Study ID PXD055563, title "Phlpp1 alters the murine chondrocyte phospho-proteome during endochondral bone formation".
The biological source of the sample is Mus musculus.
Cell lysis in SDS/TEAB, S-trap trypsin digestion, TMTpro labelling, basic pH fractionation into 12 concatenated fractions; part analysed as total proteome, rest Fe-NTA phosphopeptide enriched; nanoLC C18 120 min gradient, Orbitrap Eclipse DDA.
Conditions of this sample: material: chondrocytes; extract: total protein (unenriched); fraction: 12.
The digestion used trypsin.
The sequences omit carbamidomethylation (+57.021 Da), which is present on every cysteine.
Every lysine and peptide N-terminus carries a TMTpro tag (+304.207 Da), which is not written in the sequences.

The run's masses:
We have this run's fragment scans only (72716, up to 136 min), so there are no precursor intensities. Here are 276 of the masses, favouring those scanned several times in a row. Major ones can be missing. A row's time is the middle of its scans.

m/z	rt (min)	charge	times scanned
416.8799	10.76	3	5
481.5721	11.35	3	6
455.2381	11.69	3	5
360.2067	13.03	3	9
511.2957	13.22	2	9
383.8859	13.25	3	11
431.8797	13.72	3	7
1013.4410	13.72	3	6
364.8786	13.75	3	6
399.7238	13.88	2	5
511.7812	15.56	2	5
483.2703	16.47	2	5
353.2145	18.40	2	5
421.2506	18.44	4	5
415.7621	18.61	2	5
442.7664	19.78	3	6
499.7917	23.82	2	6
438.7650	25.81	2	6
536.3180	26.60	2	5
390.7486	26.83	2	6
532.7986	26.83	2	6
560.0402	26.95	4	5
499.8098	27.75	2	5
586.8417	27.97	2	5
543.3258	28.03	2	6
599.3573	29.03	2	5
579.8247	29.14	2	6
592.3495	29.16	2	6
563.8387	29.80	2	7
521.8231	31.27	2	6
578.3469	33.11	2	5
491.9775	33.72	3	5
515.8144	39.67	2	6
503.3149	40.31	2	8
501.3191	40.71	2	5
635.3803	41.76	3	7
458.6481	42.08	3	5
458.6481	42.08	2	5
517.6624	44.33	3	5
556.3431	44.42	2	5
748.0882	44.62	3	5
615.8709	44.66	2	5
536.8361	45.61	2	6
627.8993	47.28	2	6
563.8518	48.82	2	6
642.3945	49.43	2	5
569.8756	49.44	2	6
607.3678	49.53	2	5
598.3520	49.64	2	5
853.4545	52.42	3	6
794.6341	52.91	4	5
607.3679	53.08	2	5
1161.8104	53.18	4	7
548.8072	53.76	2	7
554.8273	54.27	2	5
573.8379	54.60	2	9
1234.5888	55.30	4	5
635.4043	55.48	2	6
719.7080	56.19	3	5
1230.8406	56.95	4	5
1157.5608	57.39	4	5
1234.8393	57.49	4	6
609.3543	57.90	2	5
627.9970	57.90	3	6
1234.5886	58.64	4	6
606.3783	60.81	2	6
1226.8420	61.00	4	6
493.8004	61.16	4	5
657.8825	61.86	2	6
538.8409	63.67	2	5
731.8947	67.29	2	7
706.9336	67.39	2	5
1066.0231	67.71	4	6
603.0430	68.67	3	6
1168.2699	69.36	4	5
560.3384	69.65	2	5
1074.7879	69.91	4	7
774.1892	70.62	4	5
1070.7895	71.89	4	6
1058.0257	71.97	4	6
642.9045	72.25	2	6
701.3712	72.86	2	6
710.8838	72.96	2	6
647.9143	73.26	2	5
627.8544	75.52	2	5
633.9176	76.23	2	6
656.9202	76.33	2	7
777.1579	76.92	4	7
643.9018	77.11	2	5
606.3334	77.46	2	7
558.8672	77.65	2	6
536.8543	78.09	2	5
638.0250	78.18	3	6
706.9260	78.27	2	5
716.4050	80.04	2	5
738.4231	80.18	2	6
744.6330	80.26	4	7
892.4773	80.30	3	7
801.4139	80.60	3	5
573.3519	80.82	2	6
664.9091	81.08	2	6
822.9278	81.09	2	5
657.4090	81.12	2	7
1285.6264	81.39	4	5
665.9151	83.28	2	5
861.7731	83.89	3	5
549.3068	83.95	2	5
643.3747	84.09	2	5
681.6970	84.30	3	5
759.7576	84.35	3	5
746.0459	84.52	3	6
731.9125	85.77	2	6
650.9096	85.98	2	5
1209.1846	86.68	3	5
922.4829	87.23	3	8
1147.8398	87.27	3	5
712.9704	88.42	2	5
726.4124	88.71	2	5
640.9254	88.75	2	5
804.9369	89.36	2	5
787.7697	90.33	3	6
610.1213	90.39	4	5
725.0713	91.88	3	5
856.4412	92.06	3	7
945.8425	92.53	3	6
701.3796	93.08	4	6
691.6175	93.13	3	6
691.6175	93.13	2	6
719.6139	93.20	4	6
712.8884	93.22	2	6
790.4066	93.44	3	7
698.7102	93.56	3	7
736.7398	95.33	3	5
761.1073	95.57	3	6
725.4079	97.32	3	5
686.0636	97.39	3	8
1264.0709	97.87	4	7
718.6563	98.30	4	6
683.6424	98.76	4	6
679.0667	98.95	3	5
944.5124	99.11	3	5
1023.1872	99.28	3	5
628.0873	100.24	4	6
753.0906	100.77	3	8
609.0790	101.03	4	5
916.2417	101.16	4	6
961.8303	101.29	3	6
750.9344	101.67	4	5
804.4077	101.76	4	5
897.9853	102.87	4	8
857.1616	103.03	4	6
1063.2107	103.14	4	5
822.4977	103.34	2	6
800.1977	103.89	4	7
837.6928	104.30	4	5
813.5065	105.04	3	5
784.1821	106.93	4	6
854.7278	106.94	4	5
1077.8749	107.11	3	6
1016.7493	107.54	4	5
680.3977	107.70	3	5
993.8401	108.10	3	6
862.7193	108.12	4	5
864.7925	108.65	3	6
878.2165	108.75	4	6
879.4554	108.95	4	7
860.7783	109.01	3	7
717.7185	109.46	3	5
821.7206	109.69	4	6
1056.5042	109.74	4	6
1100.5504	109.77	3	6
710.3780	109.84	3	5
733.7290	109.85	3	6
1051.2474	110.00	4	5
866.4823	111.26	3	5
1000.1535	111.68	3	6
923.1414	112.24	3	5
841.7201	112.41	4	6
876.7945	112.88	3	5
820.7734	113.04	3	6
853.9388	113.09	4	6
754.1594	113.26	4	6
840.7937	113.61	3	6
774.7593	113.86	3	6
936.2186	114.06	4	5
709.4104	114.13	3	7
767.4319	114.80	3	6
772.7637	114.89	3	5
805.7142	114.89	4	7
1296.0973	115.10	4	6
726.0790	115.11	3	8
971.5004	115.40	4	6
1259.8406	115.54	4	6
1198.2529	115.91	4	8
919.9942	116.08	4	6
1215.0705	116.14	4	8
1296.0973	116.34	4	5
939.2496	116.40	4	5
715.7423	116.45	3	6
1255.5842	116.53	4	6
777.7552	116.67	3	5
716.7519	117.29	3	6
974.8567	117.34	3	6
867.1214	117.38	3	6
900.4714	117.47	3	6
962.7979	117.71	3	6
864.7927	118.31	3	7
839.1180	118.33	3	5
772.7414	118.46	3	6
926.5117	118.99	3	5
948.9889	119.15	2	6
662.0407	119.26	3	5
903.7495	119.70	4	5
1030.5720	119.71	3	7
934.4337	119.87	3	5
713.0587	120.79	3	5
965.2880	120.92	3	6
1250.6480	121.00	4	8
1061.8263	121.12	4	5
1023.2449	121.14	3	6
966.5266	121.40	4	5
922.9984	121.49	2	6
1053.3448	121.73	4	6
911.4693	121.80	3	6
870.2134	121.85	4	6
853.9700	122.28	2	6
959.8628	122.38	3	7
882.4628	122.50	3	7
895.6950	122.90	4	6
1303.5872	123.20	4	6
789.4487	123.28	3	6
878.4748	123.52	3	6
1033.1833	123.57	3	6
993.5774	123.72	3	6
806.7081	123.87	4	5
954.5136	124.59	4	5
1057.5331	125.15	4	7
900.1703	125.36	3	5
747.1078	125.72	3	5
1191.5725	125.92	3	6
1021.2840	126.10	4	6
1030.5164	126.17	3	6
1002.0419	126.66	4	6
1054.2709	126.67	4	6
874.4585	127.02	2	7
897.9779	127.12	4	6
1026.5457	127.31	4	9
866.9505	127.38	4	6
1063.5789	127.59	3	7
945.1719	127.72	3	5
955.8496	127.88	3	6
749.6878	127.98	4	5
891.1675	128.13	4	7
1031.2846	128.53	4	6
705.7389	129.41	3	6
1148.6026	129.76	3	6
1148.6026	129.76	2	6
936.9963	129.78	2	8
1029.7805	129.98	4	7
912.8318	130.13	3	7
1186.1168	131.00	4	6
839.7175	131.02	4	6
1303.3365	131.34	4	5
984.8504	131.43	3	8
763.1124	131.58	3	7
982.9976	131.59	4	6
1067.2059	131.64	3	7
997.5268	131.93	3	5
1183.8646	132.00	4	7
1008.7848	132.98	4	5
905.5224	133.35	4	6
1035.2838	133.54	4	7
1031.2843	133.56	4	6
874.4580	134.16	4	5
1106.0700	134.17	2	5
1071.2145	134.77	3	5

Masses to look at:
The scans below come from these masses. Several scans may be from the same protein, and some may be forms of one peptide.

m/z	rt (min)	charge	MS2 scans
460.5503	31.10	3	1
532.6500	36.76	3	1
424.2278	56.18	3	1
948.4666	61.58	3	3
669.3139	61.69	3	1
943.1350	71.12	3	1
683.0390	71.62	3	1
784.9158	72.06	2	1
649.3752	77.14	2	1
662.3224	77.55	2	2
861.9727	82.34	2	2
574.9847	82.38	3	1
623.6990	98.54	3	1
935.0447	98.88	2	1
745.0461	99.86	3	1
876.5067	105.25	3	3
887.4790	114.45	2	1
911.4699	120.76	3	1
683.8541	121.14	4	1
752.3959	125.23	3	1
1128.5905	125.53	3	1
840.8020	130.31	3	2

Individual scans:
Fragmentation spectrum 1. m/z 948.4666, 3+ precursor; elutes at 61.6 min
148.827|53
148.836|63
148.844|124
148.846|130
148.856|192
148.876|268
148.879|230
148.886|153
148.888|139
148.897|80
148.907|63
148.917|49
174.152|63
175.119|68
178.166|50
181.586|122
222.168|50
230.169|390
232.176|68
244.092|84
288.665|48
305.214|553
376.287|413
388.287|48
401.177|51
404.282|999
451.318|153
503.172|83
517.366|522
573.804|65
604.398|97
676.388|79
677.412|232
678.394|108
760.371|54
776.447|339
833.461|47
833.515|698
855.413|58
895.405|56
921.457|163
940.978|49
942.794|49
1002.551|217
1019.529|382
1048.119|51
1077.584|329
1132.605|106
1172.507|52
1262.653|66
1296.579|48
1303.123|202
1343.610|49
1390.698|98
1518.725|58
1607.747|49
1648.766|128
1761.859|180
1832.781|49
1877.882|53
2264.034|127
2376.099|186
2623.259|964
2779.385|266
ID: VISGDQDLEENM(+15.99)DEDRPEK
Est. probability: 0.99
Labelled peaks: 244.092 = int DQ; 305.214 = tag ion; 376.287 = a1; 401.177 = int EDR; 404.282 = b1; 451.318 = y1; 517.366 = b2; 604.398 = b3; 677.412 = y3; 776.447 = b5; 833.515 = y4; 942.794 = prec-NH3+++; 1019.529 = b7; 1077.584 = y6; 1132.605 = b8; 1390.698 = b10; 1518.725 = y10-CH4SO; 2264.034 = b17; 2376.099 = y18-CH4SO

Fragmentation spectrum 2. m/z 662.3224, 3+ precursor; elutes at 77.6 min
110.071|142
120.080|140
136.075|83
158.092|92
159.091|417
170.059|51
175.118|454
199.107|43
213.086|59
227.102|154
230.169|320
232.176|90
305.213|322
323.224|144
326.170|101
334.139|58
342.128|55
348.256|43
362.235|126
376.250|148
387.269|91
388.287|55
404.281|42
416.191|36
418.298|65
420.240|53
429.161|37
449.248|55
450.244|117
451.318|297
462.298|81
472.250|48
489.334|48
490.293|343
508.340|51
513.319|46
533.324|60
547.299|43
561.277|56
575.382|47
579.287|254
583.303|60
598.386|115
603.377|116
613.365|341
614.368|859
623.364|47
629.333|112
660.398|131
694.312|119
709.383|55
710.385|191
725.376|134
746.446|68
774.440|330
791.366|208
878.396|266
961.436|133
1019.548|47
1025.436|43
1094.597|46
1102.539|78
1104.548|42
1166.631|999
ID: GQLGNWM(+15.99)SPDEFQR
Est. probability: 0.99
Labelled peaks: 120.080 = imm F; 158.092 = y1-NH3; 159.091 = imm W; 175.118 = y1; 305.213 = tag ion; 342.128 = int PDE; 362.235 = b1; 429.161 = int SPDE; 450.244 = y3; 462.298 = a2; 490.293 = b2; 561.277 = y4-H2O; 575.382 = a3; 579.287 = y4; 603.377 = b3; 660.398 = b4; 694.312 = y5; 746.446 = a5; 774.440 = b5; 791.366 = y6; 878.396 = y7; 961.436 = y8-CH4SO; 1025.436 = y8

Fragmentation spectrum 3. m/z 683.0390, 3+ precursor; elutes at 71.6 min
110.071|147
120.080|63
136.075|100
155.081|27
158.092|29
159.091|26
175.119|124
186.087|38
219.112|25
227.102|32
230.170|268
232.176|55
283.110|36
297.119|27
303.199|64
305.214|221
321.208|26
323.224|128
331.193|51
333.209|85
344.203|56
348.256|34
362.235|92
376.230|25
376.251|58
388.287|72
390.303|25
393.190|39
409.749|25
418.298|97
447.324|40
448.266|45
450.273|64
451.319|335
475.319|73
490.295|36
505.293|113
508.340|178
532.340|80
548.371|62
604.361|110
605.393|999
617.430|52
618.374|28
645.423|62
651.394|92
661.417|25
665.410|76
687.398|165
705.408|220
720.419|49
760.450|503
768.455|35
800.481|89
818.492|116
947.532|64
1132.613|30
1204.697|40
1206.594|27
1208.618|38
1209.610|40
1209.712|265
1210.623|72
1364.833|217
ID: AEVTLEGQM(+15.99)YPGK
Est. probability: 0.99
Labelled peaks: 136.075 = imm Y; 155.081 = int PG; 158.092 = int GQ-CO; 186.087 = int GQ; 303.199 = y3++; 305.214 = tag ion; 348.256 = a1; 376.251 = b1; 451.319 = y1; 505.293 = b2; 508.340 = y2; 604.361 = b3; 605.393 = y3; 687.398 = b4-H2O; 705.408 = b4; 768.455 = y4; 800.481 = b5-H2O; 818.492 = b5; 947.532 = b6; 1132.613 = b8

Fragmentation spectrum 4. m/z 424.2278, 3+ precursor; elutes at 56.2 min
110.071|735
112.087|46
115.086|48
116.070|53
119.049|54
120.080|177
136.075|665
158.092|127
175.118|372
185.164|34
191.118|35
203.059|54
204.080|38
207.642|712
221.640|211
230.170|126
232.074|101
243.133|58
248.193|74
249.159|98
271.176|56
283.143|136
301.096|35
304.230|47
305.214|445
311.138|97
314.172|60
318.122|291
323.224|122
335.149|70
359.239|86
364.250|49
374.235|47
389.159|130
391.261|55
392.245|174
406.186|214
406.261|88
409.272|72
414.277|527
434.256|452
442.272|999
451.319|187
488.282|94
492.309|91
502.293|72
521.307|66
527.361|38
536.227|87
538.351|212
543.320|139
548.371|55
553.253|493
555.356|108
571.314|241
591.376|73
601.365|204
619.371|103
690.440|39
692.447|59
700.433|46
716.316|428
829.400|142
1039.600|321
ID: HLYFACR
Est. probability: 0.99
Labelled peaks: 110.071 = imm H; 112.087 = imm R-NH3; 120.080 = imm F; 136.075 = imm Y; 158.092 = y1-NH3; 175.118 = y1; 204.080 = int AC-CO; 221.640 = b1++; 232.074 = int AC; 283.143 = int YF-CO; 305.214 = tag ion; 311.138 = int YF; 318.122 = y2-NH3; 335.149 = y2; 389.159 = y3-NH3; 406.186 = y3; 414.277 = a1; 442.272 = b1; 527.361 = a2; 536.227 = y4-NH3; 553.253 = y4; 555.356 = b2; 716.316 = y5; 829.400 = y6

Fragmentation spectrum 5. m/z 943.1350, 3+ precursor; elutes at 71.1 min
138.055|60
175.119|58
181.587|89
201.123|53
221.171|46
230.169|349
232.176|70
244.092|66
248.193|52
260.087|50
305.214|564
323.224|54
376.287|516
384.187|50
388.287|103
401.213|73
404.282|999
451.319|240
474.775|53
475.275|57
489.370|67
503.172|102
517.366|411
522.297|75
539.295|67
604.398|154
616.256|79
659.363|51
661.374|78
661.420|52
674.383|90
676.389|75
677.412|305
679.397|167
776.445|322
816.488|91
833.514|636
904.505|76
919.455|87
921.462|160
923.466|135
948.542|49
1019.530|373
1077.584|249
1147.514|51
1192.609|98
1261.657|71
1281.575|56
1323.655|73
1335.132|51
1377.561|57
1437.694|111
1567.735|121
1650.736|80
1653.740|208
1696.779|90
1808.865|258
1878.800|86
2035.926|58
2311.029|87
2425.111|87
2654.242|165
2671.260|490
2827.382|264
Relative to scan 1, the neutral mass is about 15.99 Da lighter. Shared peaks include scan 1's b2, b3, b5, b7, y1, y3, y4 and y6.
ID: VISGDQDLEENMDEDRPEK
Est. probability: 0.99
Labelled peaks: 201.123 = int IS; 244.092 = int DQ; 260.087 = int SGD; 305.214 = tag ion; 376.287 = a1; 404.282 = b1; 451.319 = y1; 474.775 = y5++; 475.275 = y5++ iso1; 489.370 = a2; 517.366 = b2; 539.295 = y6++; 604.398 = b3; 661.420 = b4; 677.412 = y3; 776.445 = b5; 816.488 = y4-NH3; 833.514 = y4; 904.505 = b6; 948.542 = y5; 1019.530 = b7; 1077.584 = y6; 1147.514 = y17-NH3++; 1192.609 = y7; 1261.657 = b9; 1323.655 = y8; 1437.694 = y9; 1808.865 = y12; 2311.029 = y17; 2827.382 = prec

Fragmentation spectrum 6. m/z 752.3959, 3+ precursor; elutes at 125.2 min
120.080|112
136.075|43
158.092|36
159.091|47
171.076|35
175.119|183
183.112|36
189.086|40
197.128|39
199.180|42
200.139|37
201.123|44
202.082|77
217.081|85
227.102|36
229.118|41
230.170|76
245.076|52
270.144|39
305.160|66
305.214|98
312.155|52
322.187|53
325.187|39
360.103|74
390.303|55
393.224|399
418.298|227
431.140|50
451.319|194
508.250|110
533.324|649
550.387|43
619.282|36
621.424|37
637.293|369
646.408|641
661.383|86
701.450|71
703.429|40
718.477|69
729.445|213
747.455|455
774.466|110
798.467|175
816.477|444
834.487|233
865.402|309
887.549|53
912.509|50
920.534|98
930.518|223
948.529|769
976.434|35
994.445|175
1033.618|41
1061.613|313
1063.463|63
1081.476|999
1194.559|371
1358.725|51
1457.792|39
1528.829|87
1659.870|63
ID: IDLTSNLISEIDEDAFR
Est. probability: 0.99
Labelled peaks: 120.080 = imm F; 158.092 = y1-NH3; 171.076 = int TS-H2O; 175.119 = y1; 183.112 = int IS-H2O; 189.086 = int TS; 201.123 = int IS; 202.082 = int SN; 217.081 = int SE; 229.118 = int DL; 245.076 = int DE; 305.160 = y2-NH3; 305.214 = tag ion; 322.187 = y2; 360.103 = int DED; 390.303 = a1; 393.224 = y3; 418.298 = b1; 431.140 = int DEDA; 508.250 = y4; 533.324 = b2; 619.282 = y5-H2O; 637.293 = y5; 646.408 = b3; 729.445 = b4-H2O; 747.455 = b4; 816.477 = b5-H2O; 834.487 = b5; 865.402 = y7; 920.534 = a6; 930.518 = b6-H2O; 948.529 = b6; 976.434 = y8-H2O; 994.445 = y8; 1033.618 = a7; 1061.613 = b7; 1063.463 = y9-H2O; 1081.476 = y9; 1194.559 = y10

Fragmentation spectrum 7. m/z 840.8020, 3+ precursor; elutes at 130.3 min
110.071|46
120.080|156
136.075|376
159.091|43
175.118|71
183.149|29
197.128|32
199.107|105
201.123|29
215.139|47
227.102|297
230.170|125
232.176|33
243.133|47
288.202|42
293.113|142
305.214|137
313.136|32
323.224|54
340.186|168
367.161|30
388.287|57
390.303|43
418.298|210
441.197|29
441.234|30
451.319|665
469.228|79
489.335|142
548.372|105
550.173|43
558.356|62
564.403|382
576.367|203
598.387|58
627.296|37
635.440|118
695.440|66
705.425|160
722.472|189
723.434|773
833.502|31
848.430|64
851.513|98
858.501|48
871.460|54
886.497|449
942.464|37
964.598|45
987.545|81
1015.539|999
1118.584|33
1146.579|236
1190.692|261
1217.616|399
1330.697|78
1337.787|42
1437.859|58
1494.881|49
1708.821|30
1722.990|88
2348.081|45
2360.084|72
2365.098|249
ID: LASFYEMAIPELESAIK
Est. probability: 0.99
Labelled peaks: 120.080 = imm F; 136.075 = imm Y; 199.107 = int PE-CO; 215.139 = int EL-CO; 227.102 = int PE; 243.133 = int EL; 293.113 = int YE; 305.214 = tag ion; 340.186 = int IPE; 390.303 = a1; 418.298 = b1; 451.319 = y1; 469.228 = int PELE; 489.335 = b2; 548.372 = a3; 558.356 = b3-H2O; 564.403 = y2; 576.367 = b3; 627.296 = int PELESA; 635.440 = y3; 695.440 = a4; 705.425 = b4-H2O; 722.472 = y4; 723.434 = b4; 833.502 = y5-H2O; 851.513 = y5; 858.501 = a5; 886.497 = b5; 964.598 = y6; 987.545 = a6; 1015.539 = b6; 1118.584 = a7; 1146.579 = b7; 1190.692 = y8; 1217.616 = b8; 1330.697 = b9

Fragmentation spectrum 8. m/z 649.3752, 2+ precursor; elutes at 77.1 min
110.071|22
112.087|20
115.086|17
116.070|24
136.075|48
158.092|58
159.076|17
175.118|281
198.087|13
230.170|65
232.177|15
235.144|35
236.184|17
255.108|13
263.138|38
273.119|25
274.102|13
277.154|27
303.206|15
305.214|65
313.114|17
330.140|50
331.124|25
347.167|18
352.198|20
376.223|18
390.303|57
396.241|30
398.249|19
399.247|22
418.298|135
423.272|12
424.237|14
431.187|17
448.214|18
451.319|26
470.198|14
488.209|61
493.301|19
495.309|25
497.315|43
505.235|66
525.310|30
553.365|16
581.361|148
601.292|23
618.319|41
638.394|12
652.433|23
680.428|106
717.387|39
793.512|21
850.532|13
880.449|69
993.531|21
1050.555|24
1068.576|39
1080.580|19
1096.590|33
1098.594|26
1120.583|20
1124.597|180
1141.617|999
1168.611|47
ID: LYVIGTGDR
Est. probability: 0.99
Labelled peaks: 112.087 = imm R-NH3; 136.075 = imm Y; 158.092 = y1-NH3; 175.118 = y1; 273.119 = y2-NH3; 274.102 = int TGD; 305.214 = tag ion; 330.140 = y3-NH3; 331.124 = int GTGD; 347.167 = y3; 376.223 = int YVI; 390.303 = a1; 418.298 = b1; 431.187 = y4-NH3; 448.214 = y4; 488.209 = y5-NH3; 505.235 = y5; 553.365 = a2; 581.361 = b2; 601.292 = y6-NH3; 618.319 = y6; 652.433 = a3; 680.428 = b3; 717.387 = y7; 793.512 = b4; 850.532 = b5; 880.449 = y8

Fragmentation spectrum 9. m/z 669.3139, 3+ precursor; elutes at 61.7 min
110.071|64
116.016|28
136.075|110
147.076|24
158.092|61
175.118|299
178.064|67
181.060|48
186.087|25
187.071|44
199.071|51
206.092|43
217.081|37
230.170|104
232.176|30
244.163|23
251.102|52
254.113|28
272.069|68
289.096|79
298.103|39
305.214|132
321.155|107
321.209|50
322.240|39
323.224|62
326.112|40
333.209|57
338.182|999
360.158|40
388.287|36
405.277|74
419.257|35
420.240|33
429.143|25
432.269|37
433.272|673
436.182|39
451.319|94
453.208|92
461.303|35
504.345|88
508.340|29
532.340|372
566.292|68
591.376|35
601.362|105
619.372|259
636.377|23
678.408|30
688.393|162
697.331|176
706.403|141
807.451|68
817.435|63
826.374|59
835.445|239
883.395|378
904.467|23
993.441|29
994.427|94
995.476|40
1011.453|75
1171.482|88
ID: QVSSECQGEMLDYR
Est. probability: 0.99
Labelled peaks: 136.075 = imm Y; 158.092 = y1-NH3; 175.118 = y1; 186.087 = int QG; 187.071 = int GE; 199.071 = int SE-H2O; 217.081 = int SE; 289.096 = int CQ; 305.214 = tag ion; 321.155 = y2-NH3; 338.182 = y2; 360.158 = int MLD; 405.277 = a1; 433.272 = b1; 436.182 = y3-NH3; 453.208 = y3; 504.345 = a2; 532.340 = b2; 566.292 = y4; 591.376 = a3; 601.362 = b3-H2O; 619.372 = b3; 678.408 = a4; 688.393 = b4-H2O; 697.331 = y5; 706.403 = b4; 807.451 = a5; 817.435 = b5-H2O; 826.374 = y6; 835.445 = b5; 883.395 = y7; 993.441 = y8-H2O; 994.427 = y8-NH3; 995.476 = b6; 1011.453 = y8; 1171.482 = y9

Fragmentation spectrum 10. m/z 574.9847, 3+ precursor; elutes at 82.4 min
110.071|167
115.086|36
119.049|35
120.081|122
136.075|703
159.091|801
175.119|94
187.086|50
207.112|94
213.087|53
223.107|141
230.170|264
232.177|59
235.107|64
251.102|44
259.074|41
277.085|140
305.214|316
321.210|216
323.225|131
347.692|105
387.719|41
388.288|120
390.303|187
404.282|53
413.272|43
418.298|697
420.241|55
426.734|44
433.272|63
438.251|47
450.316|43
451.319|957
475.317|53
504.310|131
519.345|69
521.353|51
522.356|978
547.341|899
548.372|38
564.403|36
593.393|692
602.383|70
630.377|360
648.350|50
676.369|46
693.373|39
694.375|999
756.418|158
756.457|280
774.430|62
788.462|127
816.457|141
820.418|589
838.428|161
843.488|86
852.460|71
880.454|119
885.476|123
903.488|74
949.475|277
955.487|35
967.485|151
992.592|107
ID: IEM(+15.99)WSYAAK
Est. probability: 0.99
Labelled peaks: 136.075 = imm Y; 159.091 = imm W; 207.112 = int YA-CO; 223.107 = int SY-CO; 235.107 = int YA; 251.102 = int SY; 259.074 = int EM(+15.99)-H2O; 277.085 = int EM(+15.99); 305.214 = tag ion; 390.303 = a1; 418.298 = b1; 451.319 = y1; 519.345 = a2; 522.356 = y2; 547.341 = b2; 593.393 = y3; 630.377 = b3-CH4SO; 676.369 = b3-H2O; 694.375 = b3; 756.457 = y4; 816.457 = b4-CH4SO; 843.488 = y5; 852.460 = a4; 880.454 = b4; 903.488 = b5-CH4SO; 949.475 = b5-H2O; 967.485 = b5

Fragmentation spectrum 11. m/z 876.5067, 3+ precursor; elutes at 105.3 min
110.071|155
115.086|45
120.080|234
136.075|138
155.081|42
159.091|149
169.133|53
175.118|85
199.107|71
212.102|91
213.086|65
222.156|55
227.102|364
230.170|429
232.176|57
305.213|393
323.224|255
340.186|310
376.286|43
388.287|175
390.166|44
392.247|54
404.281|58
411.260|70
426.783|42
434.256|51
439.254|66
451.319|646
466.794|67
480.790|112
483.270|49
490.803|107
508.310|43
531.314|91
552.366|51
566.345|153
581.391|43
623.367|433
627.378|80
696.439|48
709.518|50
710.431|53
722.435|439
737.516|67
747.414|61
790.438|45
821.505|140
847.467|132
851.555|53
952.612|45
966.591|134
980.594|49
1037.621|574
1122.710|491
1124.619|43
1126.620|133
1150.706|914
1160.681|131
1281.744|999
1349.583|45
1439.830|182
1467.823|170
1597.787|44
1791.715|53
ID: KNEGLMWPELVVGDK
Est. probability: 0.99
Labelled peaks: 159.091 = imm W; 199.107 = int PE-CO; 227.102 = int PE; 305.213 = tag ion; 340.186 = int PEL; 439.254 = int PELV; 451.319 = y1; 490.803 = b3++; 566.345 = y2; 623.367 = y3; 709.518 = a1; 722.435 = y4; 737.516 = b1; 821.505 = y5; 847.467 = b9++; 851.555 = b2; 952.612 = a3; 980.594 = b3; 1037.621 = b4; 1122.710 = a5; 1150.706 = b5; 1160.681 = y8; 1281.744 = b6; 1439.830 = a7; 1467.823 = b7

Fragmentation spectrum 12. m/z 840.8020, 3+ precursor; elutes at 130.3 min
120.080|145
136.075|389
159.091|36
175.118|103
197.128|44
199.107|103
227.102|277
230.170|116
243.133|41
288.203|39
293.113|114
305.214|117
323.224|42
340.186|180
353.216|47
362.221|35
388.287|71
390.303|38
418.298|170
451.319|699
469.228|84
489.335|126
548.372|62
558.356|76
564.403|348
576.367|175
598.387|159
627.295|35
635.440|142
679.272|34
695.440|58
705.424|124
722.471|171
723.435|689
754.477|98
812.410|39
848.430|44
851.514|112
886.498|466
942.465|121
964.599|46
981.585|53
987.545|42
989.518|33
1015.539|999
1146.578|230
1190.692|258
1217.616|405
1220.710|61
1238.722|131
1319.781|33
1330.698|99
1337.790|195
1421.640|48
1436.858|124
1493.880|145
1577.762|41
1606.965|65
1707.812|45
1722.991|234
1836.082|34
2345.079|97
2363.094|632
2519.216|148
Same precursor as scan 7 and at about the same time. Shared peaks include scan 7's b9, y1, y2, y3, y4, y5, y6 and y8.
ID: LASFYEMAIPELESAIK
Est. probability: 0.99
Labelled peaks: 120.080 = imm F; 136.075 = imm Y; 199.107 = int PE-CO; 227.102 = int PE; 243.133 = int EL; 293.113 = int YE; 305.214 = tag ion; 340.186 = int IPE; 390.303 = a1; 418.298 = b1; 451.319 = y1; 469.228 = int PELE; 489.335 = b2; 548.372 = a3; 558.356 = b3-H2O; 564.403 = y2; 576.367 = b3; 627.295 = int PELESA; 635.440 = y3; 695.440 = a4; 705.424 = b4-H2O; 722.471 = y4; 723.435 = b4; 851.514 = y5; 886.498 = b5; 964.599 = y6; 987.545 = a6; 1015.539 = b6; 1146.578 = b7; 1190.692 = y8; 1217.616 = b8; 1330.698 = b9

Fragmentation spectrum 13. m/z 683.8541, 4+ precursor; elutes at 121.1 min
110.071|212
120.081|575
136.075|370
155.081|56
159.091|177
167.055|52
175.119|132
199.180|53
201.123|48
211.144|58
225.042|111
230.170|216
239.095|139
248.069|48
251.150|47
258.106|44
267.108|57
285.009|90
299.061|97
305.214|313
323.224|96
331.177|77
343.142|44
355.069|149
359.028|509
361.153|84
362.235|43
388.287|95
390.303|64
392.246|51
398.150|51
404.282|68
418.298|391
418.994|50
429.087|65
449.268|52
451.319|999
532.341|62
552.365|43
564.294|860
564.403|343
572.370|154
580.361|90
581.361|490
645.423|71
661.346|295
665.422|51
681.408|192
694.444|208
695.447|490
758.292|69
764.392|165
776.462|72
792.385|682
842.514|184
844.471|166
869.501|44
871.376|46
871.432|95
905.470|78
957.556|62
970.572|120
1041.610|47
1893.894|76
ID: SGDPMILSCLMEHLYTEK
Est. probability: 0.99
Labelled peaks: 110.071 = imm H; 136.075 = imm Y; 305.214 = tag ion; 343.142 = int LSC-H2O; 361.153 = int LSC; 392.246 = b1; 398.150 = int MEH; 449.268 = b2; 451.319 = y1; 564.294 = b3; 580.361 = y2; 661.346 = b4; 681.408 = y3; 764.392 = a5; 792.385 = b5; 844.471 = y4; 905.470 = b6; 957.556 = y5

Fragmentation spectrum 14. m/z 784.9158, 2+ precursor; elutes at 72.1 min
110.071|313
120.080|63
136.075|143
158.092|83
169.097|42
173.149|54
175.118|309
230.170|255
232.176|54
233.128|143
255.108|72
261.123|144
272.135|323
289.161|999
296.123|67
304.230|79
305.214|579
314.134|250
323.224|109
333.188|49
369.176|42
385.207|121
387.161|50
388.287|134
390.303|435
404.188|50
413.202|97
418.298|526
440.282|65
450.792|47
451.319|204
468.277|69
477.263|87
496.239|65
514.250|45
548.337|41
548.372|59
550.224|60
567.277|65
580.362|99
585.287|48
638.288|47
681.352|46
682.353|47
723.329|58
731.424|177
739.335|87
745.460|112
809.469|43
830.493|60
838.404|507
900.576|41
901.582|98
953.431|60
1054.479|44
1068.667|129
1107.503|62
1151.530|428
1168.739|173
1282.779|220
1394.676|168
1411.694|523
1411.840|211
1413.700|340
ID: LPTDVTAYDNR
Est. probability: 0.99
Labelled peaks: 136.075 = imm Y; 158.092 = y1-NH3; 175.118 = y1; 272.135 = y2-NH3; 289.161 = y2; 296.123 = int PTD-H2O; 305.214 = tag ion; 314.134 = int PTD; 387.161 = y3-NH3; 390.303 = a1; 404.188 = y3; 413.202 = int PTDV; 418.298 = b1; 514.250 = int PTDVT; 550.224 = y4-NH3; 585.287 = int PTDVTA; 638.288 = y5; 731.424 = b4; 739.335 = y6; 830.493 = b5; 838.404 = y7; 953.431 = y8; 1054.479 = y9; 1151.530 = y10

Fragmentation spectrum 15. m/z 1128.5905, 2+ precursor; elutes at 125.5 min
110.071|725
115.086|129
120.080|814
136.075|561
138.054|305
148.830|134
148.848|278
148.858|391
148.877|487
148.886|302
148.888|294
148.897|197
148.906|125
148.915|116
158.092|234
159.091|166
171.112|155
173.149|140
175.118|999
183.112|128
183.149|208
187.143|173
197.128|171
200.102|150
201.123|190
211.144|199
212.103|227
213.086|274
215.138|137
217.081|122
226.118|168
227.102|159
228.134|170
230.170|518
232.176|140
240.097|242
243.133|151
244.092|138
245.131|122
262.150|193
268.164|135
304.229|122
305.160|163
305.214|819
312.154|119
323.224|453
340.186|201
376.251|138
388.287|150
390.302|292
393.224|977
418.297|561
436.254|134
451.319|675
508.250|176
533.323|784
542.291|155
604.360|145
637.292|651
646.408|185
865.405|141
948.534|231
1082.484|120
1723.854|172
ID: IDLTSNLISEIDEDAFR at M+1
Est. probability: 0.99
Labelled peaks: 120.080 = imm F; 158.092 = y1-NH3; 175.118 = y1; 305.160 = y2-NH3; 305.214 = tag ion; 390.302 = a1; 393.224 = y3; 418.297 = b1; 508.250 = y4; 533.323 = b2; 637.292 = y5; 646.408 = b3; 865.405 = y7; 948.534 = b6

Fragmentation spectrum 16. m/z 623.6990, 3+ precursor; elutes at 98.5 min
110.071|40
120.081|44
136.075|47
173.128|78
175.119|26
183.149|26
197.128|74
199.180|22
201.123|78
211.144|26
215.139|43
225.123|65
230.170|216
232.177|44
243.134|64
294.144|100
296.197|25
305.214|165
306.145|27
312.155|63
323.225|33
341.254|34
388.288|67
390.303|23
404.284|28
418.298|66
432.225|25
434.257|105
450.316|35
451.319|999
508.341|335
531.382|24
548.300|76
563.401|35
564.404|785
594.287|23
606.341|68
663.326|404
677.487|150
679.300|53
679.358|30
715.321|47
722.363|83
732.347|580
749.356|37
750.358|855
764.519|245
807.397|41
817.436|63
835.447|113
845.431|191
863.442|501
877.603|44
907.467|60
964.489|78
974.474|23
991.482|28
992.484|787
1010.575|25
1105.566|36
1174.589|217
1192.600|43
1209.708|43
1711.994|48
ID: ENDSLEISLIK
Est. probability: 0.99
Labelled peaks: 173.128 = int SL-CO; 201.123 = int SL; 215.139 = int LE-CO; 225.123 = int LE-H2O; 243.134 = int LE; 305.214 = tag ion; 434.257 = b1; 451.319 = y1; 548.300 = b2; 564.404 = y2; 663.326 = b3; 677.487 = y3; 722.363 = a4; 732.347 = b4-H2O; 750.358 = b4; 764.519 = y4; 835.447 = a5; 845.431 = b5-H2O; 863.442 = b5; 877.603 = y5; 964.489 = a6; 974.474 = b6-H2O; 992.484 = b6; 1105.566 = b7; 1174.589 = b8-H2O; 1192.600 = b8

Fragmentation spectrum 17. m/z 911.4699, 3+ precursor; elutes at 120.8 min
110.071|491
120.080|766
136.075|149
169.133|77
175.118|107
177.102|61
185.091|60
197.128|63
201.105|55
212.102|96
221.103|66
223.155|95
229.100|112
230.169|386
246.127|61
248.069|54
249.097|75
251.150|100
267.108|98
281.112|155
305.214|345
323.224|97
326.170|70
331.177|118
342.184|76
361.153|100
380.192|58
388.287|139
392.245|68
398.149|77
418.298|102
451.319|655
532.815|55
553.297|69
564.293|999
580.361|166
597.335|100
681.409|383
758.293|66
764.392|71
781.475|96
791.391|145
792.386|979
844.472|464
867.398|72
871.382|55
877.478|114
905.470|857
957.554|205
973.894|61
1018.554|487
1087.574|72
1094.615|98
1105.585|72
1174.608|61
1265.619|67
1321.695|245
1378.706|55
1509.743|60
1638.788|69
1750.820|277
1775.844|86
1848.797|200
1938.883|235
Same neutral mass as scan 13, in a different charge state and at about the same time. Shared peaks include that scan's b3, b5, b6, y1, y2, y3, y4 and y5.
ID: SGDPMILSCLMEHLYTEK
Est. probability: 0.99
Labelled peaks: 110.071 = imm H; 136.075 = imm Y; 201.105 = int PM-CO; 223.155 = int HL-CO; 229.100 = int PM; 248.069 = int SC; 249.097 = int EH-H2O; 251.150 = int HL; 267.108 = int EH; 305.214 = tag ion; 342.184 = int PMI; 361.153 = int LSC; 380.192 = int EHL; 392.245 = b1; 398.149 = int MEH; 451.319 = y1; 564.293 = b3; 580.361 = y2; 681.409 = y3; 764.392 = a5; 792.386 = b5; 844.472 = y4; 877.478 = a6; 905.470 = b6; 957.554 = y5; 1018.554 = b7; 1087.574 = b8-H2O; 1094.615 = y6; 1105.585 = b8; 1265.619 = b9; 1378.706 = b10; 1509.743 = b11; 1638.788 = b12; 1775.844 = b13

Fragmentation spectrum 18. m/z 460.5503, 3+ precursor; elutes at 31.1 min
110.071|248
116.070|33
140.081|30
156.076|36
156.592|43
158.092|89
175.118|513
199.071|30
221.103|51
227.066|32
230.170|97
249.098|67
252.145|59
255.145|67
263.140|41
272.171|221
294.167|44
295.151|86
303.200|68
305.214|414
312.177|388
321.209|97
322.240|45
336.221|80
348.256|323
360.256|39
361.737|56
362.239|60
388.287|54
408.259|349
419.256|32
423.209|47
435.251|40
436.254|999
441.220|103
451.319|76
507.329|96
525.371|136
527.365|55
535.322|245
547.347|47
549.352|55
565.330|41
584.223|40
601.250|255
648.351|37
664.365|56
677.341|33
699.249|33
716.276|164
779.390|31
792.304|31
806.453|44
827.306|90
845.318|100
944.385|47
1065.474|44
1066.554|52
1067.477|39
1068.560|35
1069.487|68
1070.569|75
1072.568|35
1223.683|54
ID: MVEDCEHR
Est. probability: 0.99
Labelled peaks: 110.071 = imm H; 156.592 = y2++; 158.092 = y1-NH3; 175.118 = y1; 294.167 = y2-H2O; 295.151 = y2-NH3; 305.214 = tag ion; 312.177 = y2; 408.259 = a1; 423.209 = y3-H2O; 436.254 = b1; 441.220 = y3; 507.329 = a2; 535.322 = b2; 584.223 = y4-NH3; 601.250 = y4; 664.365 = b3; 699.249 = y5-NH3; 716.276 = y5; 779.390 = b4; 827.306 = y6-H2O; 845.318 = y6; 944.385 = y7

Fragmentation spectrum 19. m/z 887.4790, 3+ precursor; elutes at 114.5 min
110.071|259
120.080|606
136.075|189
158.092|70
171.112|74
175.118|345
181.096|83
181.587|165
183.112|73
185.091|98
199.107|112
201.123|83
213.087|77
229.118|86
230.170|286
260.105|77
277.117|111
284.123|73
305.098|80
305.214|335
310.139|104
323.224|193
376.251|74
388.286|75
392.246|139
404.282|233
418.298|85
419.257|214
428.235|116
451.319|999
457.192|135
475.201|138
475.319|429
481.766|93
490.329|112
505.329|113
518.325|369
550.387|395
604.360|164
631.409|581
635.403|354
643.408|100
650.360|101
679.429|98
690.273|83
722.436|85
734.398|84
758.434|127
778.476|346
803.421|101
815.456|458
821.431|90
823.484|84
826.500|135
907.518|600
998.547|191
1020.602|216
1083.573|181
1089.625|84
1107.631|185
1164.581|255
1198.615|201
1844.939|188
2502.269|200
ID: VAPADGFSDLAMQVMTSPSK
Est. probability: 0.90
Labelled peaks: 120.080 = imm F; 284.123 = int PAD; 305.214 = tag ion; 404.282 = b1; 451.319 = y1; 475.319 = b2; 635.403 = y3; 643.408 = b4; 722.436 = y4; 758.434 = b5; 815.456 = b6; 823.484 = y5; 1164.581 = b9

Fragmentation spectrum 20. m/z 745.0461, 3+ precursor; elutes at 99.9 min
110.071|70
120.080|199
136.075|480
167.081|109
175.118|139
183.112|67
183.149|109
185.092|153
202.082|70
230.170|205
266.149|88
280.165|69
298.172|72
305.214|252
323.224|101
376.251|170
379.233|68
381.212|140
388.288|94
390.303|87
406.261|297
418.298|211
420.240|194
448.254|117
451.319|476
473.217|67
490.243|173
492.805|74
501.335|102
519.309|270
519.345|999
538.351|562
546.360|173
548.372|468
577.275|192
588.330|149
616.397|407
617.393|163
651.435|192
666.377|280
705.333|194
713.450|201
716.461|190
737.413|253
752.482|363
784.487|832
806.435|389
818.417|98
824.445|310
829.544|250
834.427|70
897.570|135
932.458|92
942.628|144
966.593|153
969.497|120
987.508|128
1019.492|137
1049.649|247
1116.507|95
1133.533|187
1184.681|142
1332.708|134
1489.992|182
ID: DVFASYLNSNIQSPSMR
Est. probability: 0.99
Labelled peaks: 120.080 = imm F; 136.075 = imm Y; 175.118 = y1; 305.214 = tag ion; 420.240 = b1; 473.217 = y4-NH3; 490.243 = y4; 519.309 = b2; 577.275 = y5; 666.377 = b3; 705.333 = y6; 737.413 = b4; 806.435 = b5-H2O; 818.417 = y7; 824.445 = b5; 932.458 = y8; 969.497 = b6-H2O; 987.508 = b6; 1019.492 = y9; 1116.507 = y10-NH3; 1133.533 = y10
Likely interfering peptide: TLPPAISAEPSITLSK (3+), giving 451.319 = y1; 519.345 = b2; 538.351 = y2; 616.397 = b3; 651.435 = y3; 713.450 = b4; 752.482 = y4; 784.487 = b5; 897.570 = b6; 1049.649 = y7; 1184.681 = b9

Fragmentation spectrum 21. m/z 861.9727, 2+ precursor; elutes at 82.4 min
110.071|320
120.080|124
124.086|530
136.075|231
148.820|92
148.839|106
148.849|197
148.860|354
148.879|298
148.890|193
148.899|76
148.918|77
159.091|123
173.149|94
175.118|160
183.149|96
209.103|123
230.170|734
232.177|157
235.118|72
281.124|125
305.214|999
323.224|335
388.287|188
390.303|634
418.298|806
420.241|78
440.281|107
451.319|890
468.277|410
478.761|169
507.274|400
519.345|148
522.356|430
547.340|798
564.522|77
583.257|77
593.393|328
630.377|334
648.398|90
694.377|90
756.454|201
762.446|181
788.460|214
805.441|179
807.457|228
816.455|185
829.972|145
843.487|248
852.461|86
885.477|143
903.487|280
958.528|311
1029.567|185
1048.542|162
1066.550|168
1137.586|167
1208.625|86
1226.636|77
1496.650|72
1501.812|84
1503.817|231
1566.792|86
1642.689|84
The same neutral mass as scan 10, at another charge and at about the same time. Shared peaks include that scan's b1, b2, b3, y1, y2, y3, y4 and y5.
ID: IEM(+15.99)WSYAAK
Est. probability: 0.99
Labelled peaks: 136.075 = imm Y; 159.091 = imm W; 305.214 = tag ion; 390.303 = a1; 418.298 = b1; 451.319 = y1; 519.345 = a2; 522.356 = y2; 547.340 = b2; 593.393 = y3; 630.377 = b3-CH4SO; 694.377 = b3; 756.454 = y4; 816.455 = b4-CH4SO; 829.972 = prec-CH4SO++; 843.487 = y5; 903.487 = b5-CH4SO; 1029.567 = y6; 1066.550 = b6-CH4SO; 1137.586 = b7-CH4SO; 1208.625 = b8-CH4SO

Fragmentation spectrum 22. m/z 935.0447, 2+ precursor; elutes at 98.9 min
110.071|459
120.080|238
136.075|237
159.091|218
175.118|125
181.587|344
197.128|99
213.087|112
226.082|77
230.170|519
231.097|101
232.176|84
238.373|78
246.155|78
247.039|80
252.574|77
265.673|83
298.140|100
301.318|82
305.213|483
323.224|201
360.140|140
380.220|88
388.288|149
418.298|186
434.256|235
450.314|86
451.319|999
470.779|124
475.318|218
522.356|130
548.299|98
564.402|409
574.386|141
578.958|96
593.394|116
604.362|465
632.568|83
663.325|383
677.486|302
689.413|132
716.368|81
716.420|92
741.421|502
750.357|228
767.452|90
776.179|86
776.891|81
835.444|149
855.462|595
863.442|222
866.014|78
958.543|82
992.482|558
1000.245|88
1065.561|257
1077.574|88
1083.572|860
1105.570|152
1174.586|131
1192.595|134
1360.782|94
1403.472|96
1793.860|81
The same neutral mass as scan 16, in a different charge state and at about the same time. The peaks in common include that scan's b4, b5, b6, b7, b8, y1, y2 and y3.
ID: ENDSLEISLIK
Est. probability: 0.99
Labelled peaks: 305.213 = tag ion; 434.256 = b1; 451.319 = y1; 548.299 = b2; 564.402 = y2; 663.325 = b3; 677.486 = y3; 750.357 = b4; 835.444 = a5; 863.442 = b5; 992.482 = b6; 1077.574 = a7; 1105.570 = b7; 1174.586 = b8-H2O; 1192.595 = b8

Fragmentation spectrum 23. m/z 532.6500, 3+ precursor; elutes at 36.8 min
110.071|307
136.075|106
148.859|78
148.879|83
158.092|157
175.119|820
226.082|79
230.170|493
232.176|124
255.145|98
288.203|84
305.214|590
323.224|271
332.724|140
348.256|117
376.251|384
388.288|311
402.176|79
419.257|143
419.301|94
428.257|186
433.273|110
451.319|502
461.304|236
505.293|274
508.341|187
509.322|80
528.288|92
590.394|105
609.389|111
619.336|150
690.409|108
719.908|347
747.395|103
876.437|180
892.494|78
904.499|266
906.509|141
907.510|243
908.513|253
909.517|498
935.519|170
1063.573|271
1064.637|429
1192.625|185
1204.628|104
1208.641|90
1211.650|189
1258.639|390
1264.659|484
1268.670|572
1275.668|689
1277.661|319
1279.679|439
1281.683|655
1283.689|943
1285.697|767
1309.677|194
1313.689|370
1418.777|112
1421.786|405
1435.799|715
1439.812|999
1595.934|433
ID: AENQELKR
Est. probability: 0.90
Labelled peaks: 158.092 = y1-NH3; 175.119 = y1; 305.214 = tag ion; 348.256 = a1; 376.251 = b1; 505.293 = b2; 590.394 = y2-NH3; 619.336 = b3; 747.395 = b4; 876.437 = b5; 1595.934 = prec

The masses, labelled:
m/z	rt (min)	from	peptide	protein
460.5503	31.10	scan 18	MVEDCEHR	Glg1
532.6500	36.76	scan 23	AENQELKR	Zcchc8
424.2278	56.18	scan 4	HLYFACR	Glg1
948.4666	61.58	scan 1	VISGDQDLEENM(+15.99)DEDRPEK	Nudcd1
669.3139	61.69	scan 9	QVSSECQGEMLDYR	Glg1
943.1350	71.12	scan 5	VISGDQDLEENMDEDRPEK	Nudcd1
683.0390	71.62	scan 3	AEVTLEGQM(+15.99)YPGK	Mesd
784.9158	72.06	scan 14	LPTDVTAYDNR	Nudcd1
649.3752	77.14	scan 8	LYVIGTGDR	Nudcd1
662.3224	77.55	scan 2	GQLGNWM(+15.99)SPDEFQR	Pck2
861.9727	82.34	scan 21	IEM(+15.99)WSYAAK	Glg1
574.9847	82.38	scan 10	IEM(+15.99)WSYAAK	Glg1
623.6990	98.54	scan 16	ENDSLEISLIK	Nudcd1
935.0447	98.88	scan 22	ENDSLEISLIK	Nudcd1
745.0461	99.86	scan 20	DVFASYLNSNIQSPSMR	Zcchc8
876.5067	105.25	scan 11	KNEGLMWPELVVGDK	Nudcd1
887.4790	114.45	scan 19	VAPADGFSDLAMQVMTSPSK	Glg1
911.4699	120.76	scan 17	SGDPMILSCLMEHLYTEK	Glg1
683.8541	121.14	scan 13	SGDPMILSCLMEHLYTEK	Glg1
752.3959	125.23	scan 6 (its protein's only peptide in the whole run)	IDLTSNLISEIDEDAFR	Epyc (rests on one peptide)
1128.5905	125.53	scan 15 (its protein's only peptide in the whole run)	IDLTSNLISEIDEDAFR at M+1	Epyc (rests on one peptide)
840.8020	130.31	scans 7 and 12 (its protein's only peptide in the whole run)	LASFYEMAIPELESAIK	Ascc2 (rests on one peptide)

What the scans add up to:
- Scans 1, 5, 8, 11, 14, 16 and 22: 5 peptides of NudC domain-containing protein 1 (Nudcd1, Q6PIP5). These scans cover residues 103-113, 135-143, 252-270 and 339-364 of its 582 residues.
- Scans 4, 9, 10, 13, 17, 18, 19 and 21: 6 peptides of Golgi apparatus protein 1 (Glg1, Q61543). These scans cover residues 307-313, 410-423, 516-541 and 1112-1140 of its 1175 residues.
- Scans 20 and 23: 2 peptides of Zinc finger CCHC domain-containing protein 8 (Zcchc8, Q9CYA6). These scans cover residues 68-75 and 399-415 of its 709 residues.